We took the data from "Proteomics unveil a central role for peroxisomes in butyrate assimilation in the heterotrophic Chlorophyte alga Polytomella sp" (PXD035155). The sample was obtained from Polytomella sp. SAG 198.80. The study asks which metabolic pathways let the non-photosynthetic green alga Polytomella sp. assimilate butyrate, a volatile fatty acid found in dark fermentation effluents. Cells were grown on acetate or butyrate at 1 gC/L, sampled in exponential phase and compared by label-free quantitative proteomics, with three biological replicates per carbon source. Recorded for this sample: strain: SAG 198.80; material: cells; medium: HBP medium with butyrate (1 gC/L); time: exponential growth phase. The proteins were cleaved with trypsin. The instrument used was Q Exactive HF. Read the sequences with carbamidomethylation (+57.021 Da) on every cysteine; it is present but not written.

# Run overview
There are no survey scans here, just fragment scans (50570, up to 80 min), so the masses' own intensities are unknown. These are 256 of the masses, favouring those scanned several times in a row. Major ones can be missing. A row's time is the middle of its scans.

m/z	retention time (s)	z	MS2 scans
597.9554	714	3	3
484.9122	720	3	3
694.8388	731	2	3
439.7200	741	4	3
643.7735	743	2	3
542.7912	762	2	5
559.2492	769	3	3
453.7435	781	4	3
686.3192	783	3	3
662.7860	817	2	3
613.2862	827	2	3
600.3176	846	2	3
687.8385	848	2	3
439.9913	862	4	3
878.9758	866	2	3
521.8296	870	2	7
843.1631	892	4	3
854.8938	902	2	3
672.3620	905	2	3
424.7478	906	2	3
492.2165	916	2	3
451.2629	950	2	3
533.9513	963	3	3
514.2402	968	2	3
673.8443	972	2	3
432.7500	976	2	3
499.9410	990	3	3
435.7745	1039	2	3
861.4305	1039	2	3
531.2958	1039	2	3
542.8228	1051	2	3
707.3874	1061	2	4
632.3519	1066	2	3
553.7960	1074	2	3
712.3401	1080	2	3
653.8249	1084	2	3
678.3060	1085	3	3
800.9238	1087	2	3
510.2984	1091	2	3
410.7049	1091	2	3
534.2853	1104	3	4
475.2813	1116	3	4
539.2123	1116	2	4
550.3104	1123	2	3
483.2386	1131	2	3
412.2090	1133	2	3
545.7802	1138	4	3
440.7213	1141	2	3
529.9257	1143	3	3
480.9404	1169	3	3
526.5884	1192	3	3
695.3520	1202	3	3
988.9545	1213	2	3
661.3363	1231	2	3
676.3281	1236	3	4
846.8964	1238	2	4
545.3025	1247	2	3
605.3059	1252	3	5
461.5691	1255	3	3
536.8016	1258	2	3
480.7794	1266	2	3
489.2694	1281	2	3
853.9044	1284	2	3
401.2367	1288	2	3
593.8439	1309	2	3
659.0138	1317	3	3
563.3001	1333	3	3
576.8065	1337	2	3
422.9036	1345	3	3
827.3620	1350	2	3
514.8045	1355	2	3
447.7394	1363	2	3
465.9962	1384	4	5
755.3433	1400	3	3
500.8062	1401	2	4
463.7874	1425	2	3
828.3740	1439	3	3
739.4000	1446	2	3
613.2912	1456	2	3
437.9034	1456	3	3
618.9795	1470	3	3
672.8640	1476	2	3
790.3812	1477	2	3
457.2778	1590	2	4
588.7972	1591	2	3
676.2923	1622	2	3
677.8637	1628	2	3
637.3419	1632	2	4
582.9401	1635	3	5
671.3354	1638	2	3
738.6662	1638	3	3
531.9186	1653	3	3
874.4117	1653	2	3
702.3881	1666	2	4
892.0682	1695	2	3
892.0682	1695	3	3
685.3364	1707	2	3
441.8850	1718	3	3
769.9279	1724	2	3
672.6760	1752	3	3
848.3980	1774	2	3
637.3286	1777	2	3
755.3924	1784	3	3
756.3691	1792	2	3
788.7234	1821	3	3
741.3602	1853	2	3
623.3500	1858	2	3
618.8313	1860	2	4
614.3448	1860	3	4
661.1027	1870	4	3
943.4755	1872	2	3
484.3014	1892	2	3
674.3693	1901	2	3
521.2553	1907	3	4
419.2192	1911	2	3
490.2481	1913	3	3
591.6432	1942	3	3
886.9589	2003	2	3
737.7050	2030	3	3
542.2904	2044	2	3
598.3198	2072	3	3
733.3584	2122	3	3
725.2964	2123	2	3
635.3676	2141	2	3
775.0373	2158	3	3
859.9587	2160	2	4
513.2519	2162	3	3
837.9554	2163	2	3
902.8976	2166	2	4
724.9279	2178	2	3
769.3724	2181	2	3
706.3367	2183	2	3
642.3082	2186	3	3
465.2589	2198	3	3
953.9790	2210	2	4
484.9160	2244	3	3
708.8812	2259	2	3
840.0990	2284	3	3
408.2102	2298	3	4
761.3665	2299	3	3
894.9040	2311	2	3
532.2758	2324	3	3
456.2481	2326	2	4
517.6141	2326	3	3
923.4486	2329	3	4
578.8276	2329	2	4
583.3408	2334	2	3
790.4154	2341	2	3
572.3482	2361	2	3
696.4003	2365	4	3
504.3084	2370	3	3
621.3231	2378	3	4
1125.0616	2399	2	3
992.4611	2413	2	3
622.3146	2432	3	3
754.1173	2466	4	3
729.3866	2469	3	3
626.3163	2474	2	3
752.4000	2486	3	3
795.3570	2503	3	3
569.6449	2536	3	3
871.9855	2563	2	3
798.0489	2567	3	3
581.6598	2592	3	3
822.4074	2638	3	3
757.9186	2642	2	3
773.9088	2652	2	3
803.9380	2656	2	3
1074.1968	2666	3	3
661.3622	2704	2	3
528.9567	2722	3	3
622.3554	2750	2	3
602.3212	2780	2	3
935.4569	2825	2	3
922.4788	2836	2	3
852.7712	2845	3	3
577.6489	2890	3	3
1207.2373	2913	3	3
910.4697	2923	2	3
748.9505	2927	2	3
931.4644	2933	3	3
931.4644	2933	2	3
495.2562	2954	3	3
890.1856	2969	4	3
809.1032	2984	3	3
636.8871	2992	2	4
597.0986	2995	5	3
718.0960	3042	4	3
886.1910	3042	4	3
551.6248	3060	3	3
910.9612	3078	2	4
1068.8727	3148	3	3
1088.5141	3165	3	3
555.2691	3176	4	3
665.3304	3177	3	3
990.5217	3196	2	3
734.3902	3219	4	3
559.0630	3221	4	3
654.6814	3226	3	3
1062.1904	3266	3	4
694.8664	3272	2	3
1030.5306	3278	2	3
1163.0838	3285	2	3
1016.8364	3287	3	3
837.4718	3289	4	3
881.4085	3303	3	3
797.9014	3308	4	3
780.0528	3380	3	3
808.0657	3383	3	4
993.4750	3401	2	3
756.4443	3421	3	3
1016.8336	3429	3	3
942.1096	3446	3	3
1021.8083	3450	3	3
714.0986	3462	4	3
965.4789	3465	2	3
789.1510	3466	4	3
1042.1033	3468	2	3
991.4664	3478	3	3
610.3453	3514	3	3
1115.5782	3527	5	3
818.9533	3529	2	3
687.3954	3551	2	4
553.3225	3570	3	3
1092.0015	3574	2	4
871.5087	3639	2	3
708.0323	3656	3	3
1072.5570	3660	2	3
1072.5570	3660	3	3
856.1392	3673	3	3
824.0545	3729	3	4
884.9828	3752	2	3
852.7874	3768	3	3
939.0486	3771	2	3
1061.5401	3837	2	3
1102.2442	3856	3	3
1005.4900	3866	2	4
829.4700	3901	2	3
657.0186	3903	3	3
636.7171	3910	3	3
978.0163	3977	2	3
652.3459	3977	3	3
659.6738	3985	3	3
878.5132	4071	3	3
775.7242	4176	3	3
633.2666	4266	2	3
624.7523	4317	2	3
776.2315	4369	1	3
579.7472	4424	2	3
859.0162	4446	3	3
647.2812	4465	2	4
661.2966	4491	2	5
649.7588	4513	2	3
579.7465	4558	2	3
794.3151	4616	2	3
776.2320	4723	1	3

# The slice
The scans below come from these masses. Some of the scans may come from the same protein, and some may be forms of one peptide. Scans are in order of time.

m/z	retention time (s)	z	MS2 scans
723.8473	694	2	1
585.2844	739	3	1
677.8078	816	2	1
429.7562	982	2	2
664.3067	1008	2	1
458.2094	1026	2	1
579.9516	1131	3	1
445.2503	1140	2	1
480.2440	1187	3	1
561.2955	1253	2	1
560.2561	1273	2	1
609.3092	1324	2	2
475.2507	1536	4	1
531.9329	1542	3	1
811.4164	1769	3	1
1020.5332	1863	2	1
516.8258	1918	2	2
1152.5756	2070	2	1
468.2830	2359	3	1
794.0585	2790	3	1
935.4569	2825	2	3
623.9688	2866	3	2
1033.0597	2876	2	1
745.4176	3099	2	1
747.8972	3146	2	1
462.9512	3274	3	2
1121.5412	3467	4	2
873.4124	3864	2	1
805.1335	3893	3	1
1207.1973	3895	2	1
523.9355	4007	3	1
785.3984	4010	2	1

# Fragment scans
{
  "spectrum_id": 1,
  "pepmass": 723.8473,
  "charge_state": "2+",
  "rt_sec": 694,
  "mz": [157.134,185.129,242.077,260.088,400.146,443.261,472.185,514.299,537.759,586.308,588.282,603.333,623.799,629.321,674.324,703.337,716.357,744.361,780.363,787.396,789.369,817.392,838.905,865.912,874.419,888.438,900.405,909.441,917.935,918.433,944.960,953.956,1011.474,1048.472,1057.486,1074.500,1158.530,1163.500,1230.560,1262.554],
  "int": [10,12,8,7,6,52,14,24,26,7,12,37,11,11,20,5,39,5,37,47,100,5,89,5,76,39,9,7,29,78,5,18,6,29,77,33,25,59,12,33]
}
Interpretation: AIVDCTASDAPAQK, high
What each peak is: 157.134 (a2), 185.129 (b2), 443.261 (y4), 514.299 (y5), 629.321 (y6), 716.357 (y7), 787.396 (y8), 888.438 (y9), 1048.472 (y10), 1163.500 (y11)

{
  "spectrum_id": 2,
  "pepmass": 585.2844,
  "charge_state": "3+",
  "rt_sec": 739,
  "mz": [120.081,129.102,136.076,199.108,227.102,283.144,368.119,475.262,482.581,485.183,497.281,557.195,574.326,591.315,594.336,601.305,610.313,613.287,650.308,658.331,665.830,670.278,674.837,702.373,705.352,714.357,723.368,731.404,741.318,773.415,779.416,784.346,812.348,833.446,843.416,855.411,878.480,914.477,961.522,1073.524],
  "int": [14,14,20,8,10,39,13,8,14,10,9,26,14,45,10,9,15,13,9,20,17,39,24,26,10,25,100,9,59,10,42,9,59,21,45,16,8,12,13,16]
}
Interpretation: HCCVLAAVGQGM[Oxidation]VAHK, fairly high
What each peak is: 129.102 (y1-H2O), 557.195 (b4), 594.336 (y6-CH4SO), 601.305 (y5), 658.331 (y6), 670.278 (b5), 741.318 (b6), 779.416 (y8-CH4SO), 812.348 (b7), 843.416 (y8), 878.480 (y9-CH4SO)

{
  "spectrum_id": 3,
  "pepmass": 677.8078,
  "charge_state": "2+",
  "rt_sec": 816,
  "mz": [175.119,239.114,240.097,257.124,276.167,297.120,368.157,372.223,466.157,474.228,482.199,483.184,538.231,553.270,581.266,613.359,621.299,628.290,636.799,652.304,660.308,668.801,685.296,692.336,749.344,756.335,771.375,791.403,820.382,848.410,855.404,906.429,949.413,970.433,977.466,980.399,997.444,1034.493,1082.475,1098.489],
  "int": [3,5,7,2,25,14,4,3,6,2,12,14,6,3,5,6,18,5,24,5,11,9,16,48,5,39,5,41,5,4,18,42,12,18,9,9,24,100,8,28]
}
Interpretation: QQGADVAFM[Oxidation]DTR, high
What each peak is: 175.119 (y1), 239.114 (b2-H2O), 240.097 (b2-NH3), 257.124 (b2), 276.167 (y2), 297.120 (b3-NH3), 368.157 (b4-NH3), 474.228 (y4-CH4SO), 482.199 (b5-H2O), 483.184 (b5-NH3), 538.231 (y4), 581.266 (b6-H2O), 621.299 (y5-CH4SO), 652.304 (b7-H2O), 668.801 (precursor-H2O^2), 685.296 (y5), 692.336 (y6-CH4SO), 756.335 (y6), 791.403 (y7-CH4SO), 855.404 (y7), 906.429 (y8-CH4SO), 970.433 (y8), 977.466 (y9-CH4SO), 1034.493 (y10-CH4SO), 1098.489 (y10)

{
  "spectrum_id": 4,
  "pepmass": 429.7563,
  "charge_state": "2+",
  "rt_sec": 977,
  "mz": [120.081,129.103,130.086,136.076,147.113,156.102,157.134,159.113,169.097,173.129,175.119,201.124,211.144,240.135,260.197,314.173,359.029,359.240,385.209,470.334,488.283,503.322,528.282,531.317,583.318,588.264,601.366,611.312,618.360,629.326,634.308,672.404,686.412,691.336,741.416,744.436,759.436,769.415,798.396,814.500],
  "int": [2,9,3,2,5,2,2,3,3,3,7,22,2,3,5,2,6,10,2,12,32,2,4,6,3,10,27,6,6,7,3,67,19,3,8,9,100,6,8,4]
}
Interpretation: VSAIEAIR, high
What each peak is: 159.113 (a2), 169.097 (b2-H2O), 175.119 (y1), 240.135 (b3-H2O), 314.173 (int(AIE)), 359.240 (y3), 385.209 (int(AIEA)), 488.283 (y4), 601.366 (y5), 672.404 (y6), 759.436 (y7)

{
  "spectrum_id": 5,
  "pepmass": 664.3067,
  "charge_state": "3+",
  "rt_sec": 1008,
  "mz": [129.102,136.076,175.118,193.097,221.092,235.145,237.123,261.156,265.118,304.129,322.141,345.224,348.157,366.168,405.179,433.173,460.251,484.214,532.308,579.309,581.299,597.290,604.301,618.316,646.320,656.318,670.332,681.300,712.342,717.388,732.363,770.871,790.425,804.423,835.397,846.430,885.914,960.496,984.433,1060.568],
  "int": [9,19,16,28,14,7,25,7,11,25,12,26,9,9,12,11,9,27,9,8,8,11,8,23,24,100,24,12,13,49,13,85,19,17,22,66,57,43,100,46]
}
Interpretation: GYTEPDPRDDLNGTDVAR, fairly high
What each peak is: 136.076 (imm(Y)), 175.118 (y1), 193.097 (a2), 221.092 (b2), 237.123 (int(YT-CO)), 265.118 (int(YT)), 304.129 (b3-H2O), 322.141 (b3), 345.224 (y3), 433.173 (b4-H2O), 460.251 (y4), 484.214 (int(DPRD)), 618.316 (y6), 656.318 (y12-NH3^2), 732.363 (y7), 770.871 (y14^2), 835.397 (y15^2), 885.914 (y16^2)

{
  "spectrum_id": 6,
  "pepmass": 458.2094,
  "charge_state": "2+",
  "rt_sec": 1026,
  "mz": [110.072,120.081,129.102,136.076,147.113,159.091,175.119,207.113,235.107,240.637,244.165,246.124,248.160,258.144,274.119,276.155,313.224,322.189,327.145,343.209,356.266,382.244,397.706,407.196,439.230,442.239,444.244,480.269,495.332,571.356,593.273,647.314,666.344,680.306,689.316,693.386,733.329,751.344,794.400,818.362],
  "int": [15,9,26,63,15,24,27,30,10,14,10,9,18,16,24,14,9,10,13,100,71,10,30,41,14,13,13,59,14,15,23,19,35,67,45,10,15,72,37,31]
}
Interpretation: YASWMEK as its M+1 isotope, high
What each peak is: 129.102 (y1-H2O), 136.076 (imm(Y)), 147.113 (y1), 159.091 (imm(W)), 207.113 (a2), 235.107 (b2), 258.144 (y2-H2O), 276.155 (y2), 407.196 (y3), 593.273 (y4), 680.306 (y5), 733.329 (y6-H2O), 751.344 (y6)

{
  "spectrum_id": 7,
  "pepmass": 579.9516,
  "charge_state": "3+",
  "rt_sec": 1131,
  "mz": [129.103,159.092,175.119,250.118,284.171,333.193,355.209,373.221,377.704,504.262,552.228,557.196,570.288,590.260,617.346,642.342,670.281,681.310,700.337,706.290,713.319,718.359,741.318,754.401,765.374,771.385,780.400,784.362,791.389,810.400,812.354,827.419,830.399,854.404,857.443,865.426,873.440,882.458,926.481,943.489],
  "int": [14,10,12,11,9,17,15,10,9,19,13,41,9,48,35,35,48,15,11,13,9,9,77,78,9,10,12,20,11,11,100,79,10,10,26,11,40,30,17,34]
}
Relative to scan 2, this peptide measures about 16.00 Da lighter. Recurring here: that scan's b4, b5, b6 and b7. Moved by the same mass: that scan's y6 to 642.342, y8 to 827.419.
Interpretation: HCCVLAAVGQGMVAHK, high
What each peak is: 129.103 (y1-H2O), 284.171 (y2), 355.209 (y3), 557.196 (b4), 642.342 (y6), 670.281 (b5), 713.319 (a6), 741.318 (b6), 784.362 (a7), 810.400 (y8-NH3), 812.354 (b7), 827.419 (y8), 926.481 (y9)

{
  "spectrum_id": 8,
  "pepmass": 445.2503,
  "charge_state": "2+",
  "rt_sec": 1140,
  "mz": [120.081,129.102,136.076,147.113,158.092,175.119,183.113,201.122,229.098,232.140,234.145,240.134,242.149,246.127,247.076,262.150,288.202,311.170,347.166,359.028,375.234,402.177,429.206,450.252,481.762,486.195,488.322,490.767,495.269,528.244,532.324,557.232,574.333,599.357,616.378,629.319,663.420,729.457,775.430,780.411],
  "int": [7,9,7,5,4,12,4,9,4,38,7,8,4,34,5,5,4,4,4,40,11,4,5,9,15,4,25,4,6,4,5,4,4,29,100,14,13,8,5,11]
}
Interpretation: CIQILSR, high
What each peak is: 158.092 (y1-NH3), 175.119 (y1), 183.113 (int(LS-H2O)), 201.122 (int(LS)), 242.149 (int(IQ)), 246.127 (a2), 262.150 (y2), 375.234 (y3), 402.177 (b3), 488.322 (y4), 599.357 (y5-NH3), 616.378 (y5), 729.457 (y6)

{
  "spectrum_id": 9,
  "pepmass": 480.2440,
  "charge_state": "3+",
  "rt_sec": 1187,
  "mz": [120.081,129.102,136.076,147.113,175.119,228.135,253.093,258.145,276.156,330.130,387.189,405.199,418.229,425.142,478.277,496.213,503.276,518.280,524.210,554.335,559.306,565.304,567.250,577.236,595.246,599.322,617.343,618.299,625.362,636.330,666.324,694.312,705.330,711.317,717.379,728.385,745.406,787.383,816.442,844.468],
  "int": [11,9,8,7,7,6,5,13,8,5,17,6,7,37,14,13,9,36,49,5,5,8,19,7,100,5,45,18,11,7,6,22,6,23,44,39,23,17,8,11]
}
Interpretation: HDGDVAVQVLEEK, high
What each peak is: 129.102 (y1-H2O), 147.113 (y1), 228.135 (int(VQ)), 253.093 (b2), 258.145 (y2-H2O), 276.156 (y2), 387.189 (y3-H2O), 405.199 (y3), 425.142 (b4), 496.213 (a5), 518.280 (y4), 524.210 (b5), 565.304 (y10^2), 567.250 (a6), 577.236 (b6-H2O), 595.246 (b6), 617.343 (y5), 666.324 (a7), 694.312 (b7), 728.385 (y6-NH3), 745.406 (y6), 844.468 (y7)

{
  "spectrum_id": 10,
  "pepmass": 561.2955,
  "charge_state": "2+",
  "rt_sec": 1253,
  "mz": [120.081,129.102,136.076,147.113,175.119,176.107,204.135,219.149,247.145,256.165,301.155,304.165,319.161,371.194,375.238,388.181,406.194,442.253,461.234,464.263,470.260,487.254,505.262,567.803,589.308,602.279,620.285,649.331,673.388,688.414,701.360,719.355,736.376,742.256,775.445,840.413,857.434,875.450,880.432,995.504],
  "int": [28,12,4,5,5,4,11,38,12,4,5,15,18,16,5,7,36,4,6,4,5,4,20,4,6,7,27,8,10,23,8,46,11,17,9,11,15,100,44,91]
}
Interpretation: FVGVVDVSN[Deamidated]GK, high
What each peak is: 120.081 (imm(F)), 129.102 (y1-H2O), 147.113 (y1), 204.135 (y2), 219.149 (a2), 247.145 (b2), 256.165 (int(VGV)), 304.165 (b3), 319.161 (y3), 371.194 (int(GVVD)), 388.181 (y4-H2O), 406.194 (y4), 487.254 (y5-H2O), 505.262 (y5), 602.279 (y6-H2O), 620.285 (y6), 719.355 (y7), 857.434 (y9-H2O), 875.450 (y9)

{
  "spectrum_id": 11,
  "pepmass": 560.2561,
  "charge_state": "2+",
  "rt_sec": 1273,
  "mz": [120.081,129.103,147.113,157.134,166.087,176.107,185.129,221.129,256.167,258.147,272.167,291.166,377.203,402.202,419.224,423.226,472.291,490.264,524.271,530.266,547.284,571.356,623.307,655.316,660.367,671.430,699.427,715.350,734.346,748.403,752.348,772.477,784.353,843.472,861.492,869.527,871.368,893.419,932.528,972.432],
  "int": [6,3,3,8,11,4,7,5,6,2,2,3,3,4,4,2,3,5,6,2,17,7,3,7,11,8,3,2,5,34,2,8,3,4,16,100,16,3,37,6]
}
Interpretation: FTSEMFTEK, fairly high
What each peak is: 120.081 (imm(F)), 129.103 (y1-H2O), 147.113 (y1), 221.129 (a2), 258.147 (y2-H2O), 377.203 (y3), 524.271 (y4), 655.316 (y5), 784.353 (y6), 972.432 (y8)

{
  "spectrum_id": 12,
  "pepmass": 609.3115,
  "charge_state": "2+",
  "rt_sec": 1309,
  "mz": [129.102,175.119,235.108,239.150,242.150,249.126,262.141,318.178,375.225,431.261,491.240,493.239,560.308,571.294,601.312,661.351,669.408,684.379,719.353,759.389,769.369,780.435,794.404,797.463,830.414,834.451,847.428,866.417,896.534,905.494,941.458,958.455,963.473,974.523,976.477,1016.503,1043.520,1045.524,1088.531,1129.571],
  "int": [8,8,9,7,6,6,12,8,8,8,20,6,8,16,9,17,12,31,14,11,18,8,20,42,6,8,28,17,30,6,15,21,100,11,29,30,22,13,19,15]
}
Interpretation: LQEWTELNGK, high
What each peak is: 129.102 (y1-H2O), 242.150 (b2), 318.178 (y3), 431.261 (y4), 560.308 (y5), 661.351 (y6), 830.414 (y7-NH3), 847.428 (y7), 958.455 (y8-H2O), 976.477 (y8)

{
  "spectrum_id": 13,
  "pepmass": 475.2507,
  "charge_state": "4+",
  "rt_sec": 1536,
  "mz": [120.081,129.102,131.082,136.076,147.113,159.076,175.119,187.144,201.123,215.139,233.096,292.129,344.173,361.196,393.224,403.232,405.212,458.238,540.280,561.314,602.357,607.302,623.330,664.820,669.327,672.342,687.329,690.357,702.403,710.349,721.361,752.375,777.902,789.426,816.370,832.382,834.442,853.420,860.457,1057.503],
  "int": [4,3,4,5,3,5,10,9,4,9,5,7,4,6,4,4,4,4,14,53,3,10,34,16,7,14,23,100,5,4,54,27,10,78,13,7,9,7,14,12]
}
Interpretation: TLEILDRPGAYEHLDR, high
What each peak is: 136.076 (imm(Y)), 175.119 (y1), 187.144 (a2), 215.139 (b2), 292.129 (int(GAY)), 403.232 (y3), 405.212 (y10^3), 540.280 (y4), 607.302 (y10^2), 664.820 (y11^2), 669.327 (y5), 721.361 (y12^2), 777.902 (y13^2), 832.382 (y6), 853.420 (b15-H2O^2), 1057.503 (y9)

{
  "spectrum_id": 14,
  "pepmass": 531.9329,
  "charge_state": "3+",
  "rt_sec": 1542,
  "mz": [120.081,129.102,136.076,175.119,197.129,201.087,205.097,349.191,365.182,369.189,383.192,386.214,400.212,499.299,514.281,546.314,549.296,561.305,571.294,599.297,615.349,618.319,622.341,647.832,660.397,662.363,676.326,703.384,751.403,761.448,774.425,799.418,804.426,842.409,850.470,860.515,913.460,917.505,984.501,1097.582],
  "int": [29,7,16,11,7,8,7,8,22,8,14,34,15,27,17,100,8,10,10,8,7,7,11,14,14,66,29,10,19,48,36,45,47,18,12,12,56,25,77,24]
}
Interpretation: FGEYLANHYIPNR, high
What each peak is: 120.081 (imm(F)), 136.076 (imm(Y)), 175.119 (y1), 205.097 (b2), 369.189 (y3-NH3), 386.214 (y3), 400.212 (y6^2), 499.299 (y4), 549.296 (y9^2), 662.363 (y5), 799.418 (y6), 913.460 (y7), 984.501 (y8), 1097.582 (y9)

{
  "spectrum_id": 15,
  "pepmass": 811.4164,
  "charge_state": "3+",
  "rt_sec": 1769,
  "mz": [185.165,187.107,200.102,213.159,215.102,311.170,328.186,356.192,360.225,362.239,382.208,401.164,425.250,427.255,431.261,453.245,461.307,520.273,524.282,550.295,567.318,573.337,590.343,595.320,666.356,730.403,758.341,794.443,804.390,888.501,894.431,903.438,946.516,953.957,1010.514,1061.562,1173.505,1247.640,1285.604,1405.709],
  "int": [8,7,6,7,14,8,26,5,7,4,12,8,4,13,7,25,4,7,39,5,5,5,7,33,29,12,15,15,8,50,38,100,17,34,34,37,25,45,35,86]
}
Interpretation: DVLVVTPTSDGTSVDLNEEVSKK, high
What each peak is: 185.165 (int(VL-CO)), 187.107 (a2), 213.159 (int(VL)), 215.102 (b2), 328.186 (b3), 362.239 (y3), 401.164 (int(PTSD)), 427.255 (b4), 461.307 (y4), 590.343 (y5), 804.390 (y15^2), 894.431 (y17-H2O^2), 903.438 (y17^2), 946.516 (y8), 953.957 (y18^2), 1247.640 (y11), 1405.709 (y13)

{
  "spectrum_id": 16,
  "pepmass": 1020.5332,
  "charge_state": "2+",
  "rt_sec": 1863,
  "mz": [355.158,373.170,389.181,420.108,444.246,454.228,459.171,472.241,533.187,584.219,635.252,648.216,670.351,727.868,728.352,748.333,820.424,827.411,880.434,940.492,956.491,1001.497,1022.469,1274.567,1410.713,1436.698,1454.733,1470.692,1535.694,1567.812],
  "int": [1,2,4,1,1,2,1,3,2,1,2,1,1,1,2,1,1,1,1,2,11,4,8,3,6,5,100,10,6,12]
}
Interpretation: AATEVIPTSTQIVHTEWR as its M+1 isotope, fairly high
What each peak is: 355.158 (b4-H2O), 373.170 (b4), 444.246 (a5), 454.228 (b5-H2O), 472.241 (b5), 727.868 (y12^2), 827.411 (y6), 940.492 (y7), 1454.733 (y12), 1567.812 (y13)

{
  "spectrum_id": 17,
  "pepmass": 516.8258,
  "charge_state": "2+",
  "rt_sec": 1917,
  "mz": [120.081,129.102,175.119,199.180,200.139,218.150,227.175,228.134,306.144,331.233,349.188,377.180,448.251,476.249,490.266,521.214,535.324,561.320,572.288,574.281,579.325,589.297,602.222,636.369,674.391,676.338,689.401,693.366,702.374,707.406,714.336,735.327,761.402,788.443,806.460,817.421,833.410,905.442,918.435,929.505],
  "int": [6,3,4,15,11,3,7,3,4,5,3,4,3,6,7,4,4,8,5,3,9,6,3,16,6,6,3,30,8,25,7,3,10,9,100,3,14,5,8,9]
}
Interpretation: LIVATGFIAK, high
What each peak is: 120.081 (imm(F)), 129.102 (y1-H2O), 199.180 (a2), 200.139 (y2-H2O), 218.150 (y2), 227.175 (b2), 306.144 (int(TGF)), 331.233 (y3), 377.180 (int(ATGF)), 535.324 (y5), 636.369 (y6), 689.401 (y7-H2O), 707.406 (y7)

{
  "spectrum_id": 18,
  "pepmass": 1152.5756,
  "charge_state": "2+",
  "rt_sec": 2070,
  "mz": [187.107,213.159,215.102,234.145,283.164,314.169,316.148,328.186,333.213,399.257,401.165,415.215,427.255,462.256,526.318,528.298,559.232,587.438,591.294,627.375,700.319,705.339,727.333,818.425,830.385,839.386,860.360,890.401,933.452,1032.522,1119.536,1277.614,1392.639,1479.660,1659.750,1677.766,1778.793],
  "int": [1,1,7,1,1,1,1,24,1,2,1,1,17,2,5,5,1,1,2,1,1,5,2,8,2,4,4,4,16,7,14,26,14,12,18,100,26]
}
Against scan 15, the neutral mass is about 128.09 Da lighter. Recurring here: scan 15's b2, b3 and b4. Moved by the same mass: scan 15's y3 to 234.145 (y2 here), y4 to 333.213 (y3 here), y5 to 462.256 (y4 here), y8 to 818.425 (y7 here), y11 to 1119.536 (y10 here).
Interpretation: DVLVVTPTSDGTSVDLNEEVSK, high
What each peak is: 187.107 (a2), 213.159 (int(VL)), 215.102 (b2), 234.145 (y2), 316.148 (int(EVS)), 328.186 (b3), 333.213 (y3), 399.257 (a4), 401.165 (int(PTSD)), 415.215 (int(SVDL)), 427.255 (b4), 462.256 (y4), 526.318 (b5), 559.232 (int(PTSDGT)), 591.294 (y5), 627.375 (b6), 705.339 (y6), 818.425 (y7), 830.385 (y16-H2O^2), 839.386 (y16^2), 933.452 (y8), 1032.522 (y9), 1119.536 (y10), 1277.614 (y12), 1392.639 (y13), 1479.660 (y14), 1659.750 (y16-H2O), 1677.766 (y16)

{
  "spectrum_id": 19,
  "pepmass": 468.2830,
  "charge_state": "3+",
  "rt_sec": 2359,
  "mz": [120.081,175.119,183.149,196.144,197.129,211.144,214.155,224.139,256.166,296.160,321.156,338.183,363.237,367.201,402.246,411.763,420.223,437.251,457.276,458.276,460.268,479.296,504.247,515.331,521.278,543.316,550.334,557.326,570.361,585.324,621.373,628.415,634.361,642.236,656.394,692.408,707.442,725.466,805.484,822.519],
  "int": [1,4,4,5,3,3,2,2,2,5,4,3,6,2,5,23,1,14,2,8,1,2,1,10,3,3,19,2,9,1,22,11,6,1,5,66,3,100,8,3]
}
Interpretation: VKVTDLILNM[Oxidation]IK, fairly high
What each peak is: 211.144 (b2-NH3), 457.276 (y4-CH4SO), 504.247 (y4-NH3), 521.278 (y4), 543.316 (b5), 570.361 (y5-CH4SO), 634.361 (y5), 656.394 (b6)
Apparently also in the isolation window: LPPLLGLGR [z=2] - 175.119 (y1), 402.246 (y4), 515.331 (y5), 628.415 (y6), 725.466 (y7), 822.519 (y8)

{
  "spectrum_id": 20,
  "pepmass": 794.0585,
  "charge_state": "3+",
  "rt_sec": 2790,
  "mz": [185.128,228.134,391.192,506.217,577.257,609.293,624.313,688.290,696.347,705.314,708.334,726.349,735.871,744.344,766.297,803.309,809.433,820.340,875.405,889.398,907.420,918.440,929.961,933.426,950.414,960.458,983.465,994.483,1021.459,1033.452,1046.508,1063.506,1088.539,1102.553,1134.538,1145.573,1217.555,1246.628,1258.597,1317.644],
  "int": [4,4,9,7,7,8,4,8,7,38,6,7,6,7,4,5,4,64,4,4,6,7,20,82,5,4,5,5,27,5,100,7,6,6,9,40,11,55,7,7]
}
Interpretation: AIAQGSSEYNITVLIDQADSER, high
What each peak is: 185.128 (b2), 228.134 (int(NI)), 391.192 (y3), 506.217 (y4), 577.257 (y5), 688.290 (y6-NH3), 705.314 (y6), 726.349 (b8-H2O), 744.344 (b8), 803.309 (y7-NH3), 820.340 (y7), 889.398 (b9-H2O), 907.420 (b9), 918.440 (y16-NH3^2), 933.426 (y8), 1021.459 (b10), 1046.508 (y9), 1134.538 (b11), 1145.573 (y10), 1246.628 (y11), 1317.644 (b13-NH3)

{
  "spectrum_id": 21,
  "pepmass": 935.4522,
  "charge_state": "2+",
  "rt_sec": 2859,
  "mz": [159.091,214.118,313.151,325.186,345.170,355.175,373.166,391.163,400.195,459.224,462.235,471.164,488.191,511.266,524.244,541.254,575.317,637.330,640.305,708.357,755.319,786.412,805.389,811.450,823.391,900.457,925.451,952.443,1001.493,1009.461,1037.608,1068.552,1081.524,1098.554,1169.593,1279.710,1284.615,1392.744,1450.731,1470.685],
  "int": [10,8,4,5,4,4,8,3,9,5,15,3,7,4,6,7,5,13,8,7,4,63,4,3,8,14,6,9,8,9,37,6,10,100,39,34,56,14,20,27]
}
Interpretation: VNWWDAPTNPNIWEK, high
What each peak is: 159.091 (imm(W)), 214.118 (b2), 313.151 (int(PTN)), 325.186 (int(PNI)), 345.170 (int(WW-CO)), 373.166 (int(WW)), 400.195 (b3), 462.235 (y3), 488.191 (int(WWD)), 511.266 (int(PNIW)), 524.244 (int(PTNPN)), 575.317 (y4), 637.330 (int(PTNPNI)), 640.305 (int(PNIWE)), 755.319 (b6-NH3), 786.412 (y6), 900.457 (y7), 1001.493 (y8), 1081.524 (y9-NH3), 1098.554 (y9), 1169.593 (y10), 1284.615 (y11), 1470.685 (y12)

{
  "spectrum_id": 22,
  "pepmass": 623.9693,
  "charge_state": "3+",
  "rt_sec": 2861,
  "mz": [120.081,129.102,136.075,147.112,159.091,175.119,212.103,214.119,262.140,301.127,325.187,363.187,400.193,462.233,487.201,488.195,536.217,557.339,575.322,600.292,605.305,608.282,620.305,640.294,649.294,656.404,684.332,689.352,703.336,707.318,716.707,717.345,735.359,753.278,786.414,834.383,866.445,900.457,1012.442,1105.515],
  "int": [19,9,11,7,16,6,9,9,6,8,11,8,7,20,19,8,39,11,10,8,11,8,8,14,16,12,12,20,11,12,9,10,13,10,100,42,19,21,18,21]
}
The same neutral mass as scan 21, at another charge and at about the same time. Recurring here: scan 21's b2, b3, y3, y4, y6 and y7.
Interpretation: VNWWDAPTNPNIWEK, high
What each peak is: 129.102 (y1-H2O), 147.112 (y1), 159.091 (imm(W)), 214.119 (b2), 325.187 (int(PNI)), 400.193 (b3), 462.233 (y3), 488.195 (int(WWD)), 575.322 (y4), 689.352 (y5), 786.414 (y6), 900.457 (y7)

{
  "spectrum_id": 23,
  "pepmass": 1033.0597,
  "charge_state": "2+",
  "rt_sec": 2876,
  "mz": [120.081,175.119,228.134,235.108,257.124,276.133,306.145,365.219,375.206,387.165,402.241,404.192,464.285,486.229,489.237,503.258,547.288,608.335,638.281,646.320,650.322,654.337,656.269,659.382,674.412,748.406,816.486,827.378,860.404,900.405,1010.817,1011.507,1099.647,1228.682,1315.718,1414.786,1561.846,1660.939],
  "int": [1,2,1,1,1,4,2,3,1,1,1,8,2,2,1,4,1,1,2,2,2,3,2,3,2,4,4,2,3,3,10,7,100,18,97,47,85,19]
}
Interpretation: FQQVFVSEPSVAATVSVLR as its M+1 isotope, high
What each peak is: 120.081 (imm(F)), 175.119 (y1), 228.134 (int(QV)), 257.124 (int(QQ)), 276.133 (b2), 387.165 (b3-NH3), 404.192 (b3), 486.229 (b4-NH3), 503.258 (b4), 650.322 (b5), 674.412 (y6), 816.486 (y8), 1099.647 (y11), 1228.682 (y12), 1315.718 (y13), 1414.786 (y14), 1561.846 (y15), 1660.939 (y16)

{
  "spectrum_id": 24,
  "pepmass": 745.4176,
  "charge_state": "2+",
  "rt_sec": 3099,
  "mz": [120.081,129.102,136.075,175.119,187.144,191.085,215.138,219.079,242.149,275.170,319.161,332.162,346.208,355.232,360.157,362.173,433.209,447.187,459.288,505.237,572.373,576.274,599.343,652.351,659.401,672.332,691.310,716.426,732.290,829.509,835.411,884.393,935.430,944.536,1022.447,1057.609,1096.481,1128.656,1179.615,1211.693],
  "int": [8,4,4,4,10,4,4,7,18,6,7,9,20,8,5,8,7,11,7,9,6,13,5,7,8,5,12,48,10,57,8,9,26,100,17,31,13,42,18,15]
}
Interpretation: TLM[Oxidation]ALDLGSLIAGAK, high
What each peak is: 129.102 (y1-H2O), 187.144 (a2), 191.085 (int(M[Oxidation]A-CO)), 215.138 (b2), 219.079 (int(M[Oxidation]A)), 242.149 (int(IAG)), 275.170 (y3), 332.162 (int(LM[Oxidation]A)), 346.208 (y4), 355.232 (int(LIAG)), 362.173 (b3), 433.209 (b4), 447.187 (int(M[Oxidation]ALD)), 459.288 (y5), 572.373 (y6), 659.401 (y7), 716.426 (y8), 829.509 (y9), 944.536 (y10), 1057.609 (y11), 1128.656 (y12), 1211.693 (y13-CH4SO)

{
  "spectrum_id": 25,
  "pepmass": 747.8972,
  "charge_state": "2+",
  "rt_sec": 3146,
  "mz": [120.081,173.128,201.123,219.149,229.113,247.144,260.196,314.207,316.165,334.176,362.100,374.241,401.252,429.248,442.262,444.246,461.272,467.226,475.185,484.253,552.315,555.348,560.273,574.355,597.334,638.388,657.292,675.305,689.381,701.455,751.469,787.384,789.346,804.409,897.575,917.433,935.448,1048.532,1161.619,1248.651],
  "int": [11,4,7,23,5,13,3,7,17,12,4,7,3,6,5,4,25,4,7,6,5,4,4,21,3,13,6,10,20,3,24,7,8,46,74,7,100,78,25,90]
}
Interpretation: FVSLLMDDISNLK, high
What each peak is: 120.081 (imm(F)), 173.128 (int(SL-CO)), 201.123 (int(SL)), 219.149 (a2), 247.144 (b2), 260.196 (y2), 314.207 (int(SLL)), 316.165 (b3-H2O), 334.176 (b3), 362.100 (int(MDD)), 374.241 (y3), 429.248 (b4-H2O), 444.246 (y4-NH3), 461.272 (y4), 475.185 (int(LMDD)), 574.355 (y5), 689.381 (y6), 787.384 (y7-NH3), 804.409 (y7), 917.433 (y8-H2O), 935.448 (y8), 1048.532 (y9), 1161.619 (y10), 1248.651 (y11)

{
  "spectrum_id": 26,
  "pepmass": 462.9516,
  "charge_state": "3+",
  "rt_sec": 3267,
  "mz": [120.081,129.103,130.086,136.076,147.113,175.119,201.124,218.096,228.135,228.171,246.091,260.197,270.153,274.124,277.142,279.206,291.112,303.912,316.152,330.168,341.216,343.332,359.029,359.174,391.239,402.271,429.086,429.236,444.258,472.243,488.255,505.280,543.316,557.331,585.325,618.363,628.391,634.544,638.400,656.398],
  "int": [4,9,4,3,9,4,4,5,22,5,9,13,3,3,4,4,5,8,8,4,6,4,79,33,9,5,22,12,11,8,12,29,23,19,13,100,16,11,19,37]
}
Relative to scan 19, the neutral mass is about 15.99 Da lighter. Recurring here: that scan's b5 and b6. Shifted by that mass: scan 19's y4 to 505.280, y5 to 618.363.
Interpretation: VKVTDLILNMIK, high
What each peak is: 129.103 (y1-H2O), 130.086 (y1-NH3), 147.113 (y1), 201.124 (int(VT)), 218.096 (int(NM-CO)), 228.135 (int(LN)), 228.171 (b2), 246.091 (int(NM)), 260.197 (y2), 316.152 (int(VTD)), 330.168 (int(TDL)), 341.216 (int(ILN)), 359.174 (int(LNM)), 391.239 (y3), 429.236 (int(VTDL)), 488.255 (y4-NH3), 505.280 (y4), 543.316 (b5), 618.363 (y5), 656.398 (b6)

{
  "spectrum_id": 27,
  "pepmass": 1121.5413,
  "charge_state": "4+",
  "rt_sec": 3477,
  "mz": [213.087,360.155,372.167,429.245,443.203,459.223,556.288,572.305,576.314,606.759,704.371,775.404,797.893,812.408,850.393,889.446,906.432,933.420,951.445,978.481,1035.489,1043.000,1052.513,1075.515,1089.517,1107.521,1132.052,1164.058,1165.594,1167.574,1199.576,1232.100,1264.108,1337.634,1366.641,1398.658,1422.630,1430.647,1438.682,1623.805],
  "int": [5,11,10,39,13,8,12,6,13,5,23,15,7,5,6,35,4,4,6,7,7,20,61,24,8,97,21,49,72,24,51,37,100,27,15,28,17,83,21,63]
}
Interpretation: unidentified

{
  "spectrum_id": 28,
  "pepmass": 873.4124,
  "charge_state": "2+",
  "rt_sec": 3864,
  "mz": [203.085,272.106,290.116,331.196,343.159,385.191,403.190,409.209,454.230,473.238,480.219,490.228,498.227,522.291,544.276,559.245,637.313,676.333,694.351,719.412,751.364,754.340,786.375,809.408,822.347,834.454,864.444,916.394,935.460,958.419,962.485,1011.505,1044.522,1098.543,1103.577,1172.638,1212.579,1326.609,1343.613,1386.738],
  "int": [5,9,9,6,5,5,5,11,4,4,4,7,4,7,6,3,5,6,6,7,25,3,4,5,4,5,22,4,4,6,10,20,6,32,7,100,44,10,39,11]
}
Interpretation: no peptide assigned

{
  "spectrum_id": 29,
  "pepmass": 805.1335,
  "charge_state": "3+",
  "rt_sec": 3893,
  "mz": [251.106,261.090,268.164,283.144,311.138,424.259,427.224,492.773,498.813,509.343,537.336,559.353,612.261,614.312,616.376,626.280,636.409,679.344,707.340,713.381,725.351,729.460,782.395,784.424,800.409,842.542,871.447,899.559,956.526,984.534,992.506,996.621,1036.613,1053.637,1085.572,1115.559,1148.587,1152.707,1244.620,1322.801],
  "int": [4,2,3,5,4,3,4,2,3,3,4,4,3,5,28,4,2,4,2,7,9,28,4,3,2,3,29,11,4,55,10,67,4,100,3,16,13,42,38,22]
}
Interpretation: FYLSDVPIGVGIVGPGLIGGTLIR, high
What each peak is: 268.164 (int(PIG)), 283.144 (a2), 311.138 (b2), 498.813 (y10^2), 537.336 (int(PIGVGI)), 559.353 (y5), 616.376 (y6), 626.280 (b5), 707.340 (b6-H2O), 725.351 (b6), 729.460 (y7), 842.542 (y8), 899.559 (y9), 992.506 (b9), 996.621 (y10), 1036.613 (y11-NH3), 1053.637 (y11), 1148.587 (b11), 1152.707 (y12), 1322.801 (y14)

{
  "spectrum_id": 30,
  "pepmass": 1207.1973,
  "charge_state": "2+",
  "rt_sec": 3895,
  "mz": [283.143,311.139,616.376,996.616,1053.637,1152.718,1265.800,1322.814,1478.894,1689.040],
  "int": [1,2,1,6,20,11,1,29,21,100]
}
The same neutral mass as scan 29, in a different charge state and at about the same time. The peaks in common include that scan's b2, y6, y10, y11, y12 and y14.
Interpretation: FYLSDVPIGVGIVGPGLIGGTLIR, fairly high
What each peak is: 283.143 (a2), 311.139 (b2), 616.376 (y6), 996.616 (y10), 1053.637 (y11), 1152.718 (y12), 1265.800 (y13), 1322.814 (y14), 1478.894 (y16), 1689.040 (y18)

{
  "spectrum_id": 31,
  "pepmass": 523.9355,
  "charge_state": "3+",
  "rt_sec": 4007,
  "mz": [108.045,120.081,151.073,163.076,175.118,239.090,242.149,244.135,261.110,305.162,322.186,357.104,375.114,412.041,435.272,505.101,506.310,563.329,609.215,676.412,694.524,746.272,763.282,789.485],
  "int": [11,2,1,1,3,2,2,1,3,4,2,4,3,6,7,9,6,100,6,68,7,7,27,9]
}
Interpretation: N[Deamidated]GSDFSATILGALFR, fairly high
What each peak is: 120.081 (imm(F)), 175.118 (y1), 242.149 (int(LGA)), 305.162 (y2-NH3), 322.186 (y2), 357.104 (b4-H2O), 375.114 (b4), 435.272 (y3), 506.310 (y4), 563.329 (y5), 609.215 (b6), 676.412 (y6), 763.282 (b8-H2O)

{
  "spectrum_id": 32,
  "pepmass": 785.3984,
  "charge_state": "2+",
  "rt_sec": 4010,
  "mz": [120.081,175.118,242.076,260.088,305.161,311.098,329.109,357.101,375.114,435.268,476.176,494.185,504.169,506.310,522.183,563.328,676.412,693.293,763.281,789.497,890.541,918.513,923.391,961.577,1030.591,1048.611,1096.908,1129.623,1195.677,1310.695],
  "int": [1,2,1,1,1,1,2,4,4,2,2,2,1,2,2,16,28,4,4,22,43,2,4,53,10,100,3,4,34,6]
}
The same neutral mass as scan 31, in a different charge state and at about the same time. Recurring here: scan 31's b4, y1, y3, y4, y5 and y6.
Interpretation: N[Deamidated]GSDFSATILGALFR, high
What each peak is: 120.081 (imm(F)), 175.118 (y1), 242.076 (b3-H2O), 260.088 (b3), 305.161 (y2-NH3), 357.101 (b4-H2O), 375.114 (b4), 435.268 (y3), 494.185 (a5), 504.169 (b5-H2O), 506.310 (y4), 522.183 (b5), 563.328 (y5), 676.412 (y6), 763.281 (b8-H2O), 789.497 (y7), 890.541 (y8), 961.577 (y9), 1030.591 (y10-H2O), 1048.611 (y10), 1195.677 (y11), 1310.695 (y12)

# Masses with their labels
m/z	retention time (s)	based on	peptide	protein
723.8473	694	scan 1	AIVDCTASDAPAQK	ACT domain-containing protein (A0A7S0V0Y4)
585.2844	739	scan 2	HCCVLAAVGQGM[Oxidation]VAHK	ACT domain-containing protein (A0A7S0V0Y4)
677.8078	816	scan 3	QQGADVAFM[Oxidation]DTR	ACT domain-containing protein (A0A7S0V0Y4)
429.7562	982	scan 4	VSAIEAIR	ACT domain-containing protein (A0A7S0V0Y4)
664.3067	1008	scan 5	GYTEPDPRDDLNGTDVAR	ACT domain-containing protein (A0A7S0V0Y4)
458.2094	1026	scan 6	YASWMEK as its M+1 isotope	ACT domain-containing protein (A0A7S0V0Y4)
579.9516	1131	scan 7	HCCVLAAVGQGMVAHK	ACT domain-containing protein (A0A7S0V0Y4)
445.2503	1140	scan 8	CIQILSR	Clp R domain-containing protein (A0A7S0YRK3)
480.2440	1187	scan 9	HDGDVAVQVLEEK	ACT domain-containing protein (A0A7S0V0Y4)
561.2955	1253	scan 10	FVGVVDVSN[Deamidated]GK	ACT domain-containing protein (A0A7S0V0Y4)
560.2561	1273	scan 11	FTSEMFTEK	Clp R domain-containing protein (A0A7S0YRK3)
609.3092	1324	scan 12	LQEWTELNGK	ACT domain-containing protein (A0A7S0V0Y4)
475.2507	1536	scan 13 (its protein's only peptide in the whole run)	TLEILDRPGAYEHLDR	glutamate-1-semialdehyde 2,1-aminomutase (A0A7S0VNN4) (rests on one peptide)
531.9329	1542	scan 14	FGEYLANHYIPNR	ACT domain-containing protein (A0A7S0V0Y4)
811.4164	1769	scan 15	DVLVVTPTSDGTSVDLNEEVSKK	ACT domain-containing protein (A0A7S0V0Y4)
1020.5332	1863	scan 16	AATEVIPTSTQIVHTEWR as its M+1 isotope	ACT domain-containing protein (A0A7S0V0Y4)
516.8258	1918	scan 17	LIVATGFIAK	ACT domain-containing protein (A0A7S0V0Y4)
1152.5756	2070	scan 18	DVLVVTPTSDGTSVDLNEEVSK	ACT domain-containing protein (A0A7S0V0Y4)
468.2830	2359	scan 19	VKVTDLILNM[Oxidation]IK	ACT domain-containing protein (A0A7S0V0Y4)
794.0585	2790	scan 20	AIAQGSSEYNITVLIDQADSER	ACT domain-containing protein (A0A7S0V0Y4)
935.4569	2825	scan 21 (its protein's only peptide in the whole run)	VNWWDAPTNPNIWEK	Uncharacterized protein (A0A7S0VMZ5) (rests on one peptide)
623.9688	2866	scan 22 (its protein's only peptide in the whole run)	VNWWDAPTNPNIWEK	Uncharacterized protein (A0A7S0VMZ5) (rests on one peptide)
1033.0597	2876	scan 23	FQQVFVSEPSVAATVSVLR as its M+1 isotope	Clp R domain-containing protein (A0A7S0YRK3)
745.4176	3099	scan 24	TLM[Oxidation]ALDLGSLIAGAK	Clp R domain-containing protein (A0A7S0YRK3)
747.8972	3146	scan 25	FVSLLMDDISNLK	ACT domain-containing protein (A0A7S0V0Y4)
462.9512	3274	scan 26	VKVTDLILNMIK	ACT domain-containing protein (A0A7S0V0Y4)
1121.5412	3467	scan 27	not assigned	-
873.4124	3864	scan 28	not assigned	-
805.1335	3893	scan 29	FYLSDVPIGVGIVGPGLIGGTLIR	ACT domain-containing protein (A0A7S0V0Y4)
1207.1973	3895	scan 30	FYLSDVPIGVGIVGPGLIGGTLIR	ACT domain-containing protein (A0A7S0V0Y4)
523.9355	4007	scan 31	N[Deamidated]GSDFSATILGALFR	ACT domain-containing protein (A0A7S0V0Y4)
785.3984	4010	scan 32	N[Deamidated]GSDFSATILGALFR	ACT domain-containing protein (A0A7S0V0Y4)

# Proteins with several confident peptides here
- Scans 1, 2, 3, 4, 5, 6, 7, 9, 10, 12, 14, 15, 16, 17, 18, 19, 20, 25, 26, 29, 30, 31 and 32: 19 peptides of ACT domain-containing protein (PPAR00522_LOCUS12570, A0A7S0V0Y4, Polytomella parva). These scans cover residues 71-88, 132-143, 180-192, 230-264, 266-275, 278-287, 299-313, 464-476, 486-509, 528-549, 558-581, 637-670, 764-781 and 845-855 of its 922 residues.
- Scans 8, 11, 23 and 24: 4 peptides of Clp R domain-containing protein (PPAR00522_LOCUS20450, A0A7S0YRK3, Polytomella parva). These scans cover residues 102-110, 298-304, 344-358 and 441-459 of its 549 residues.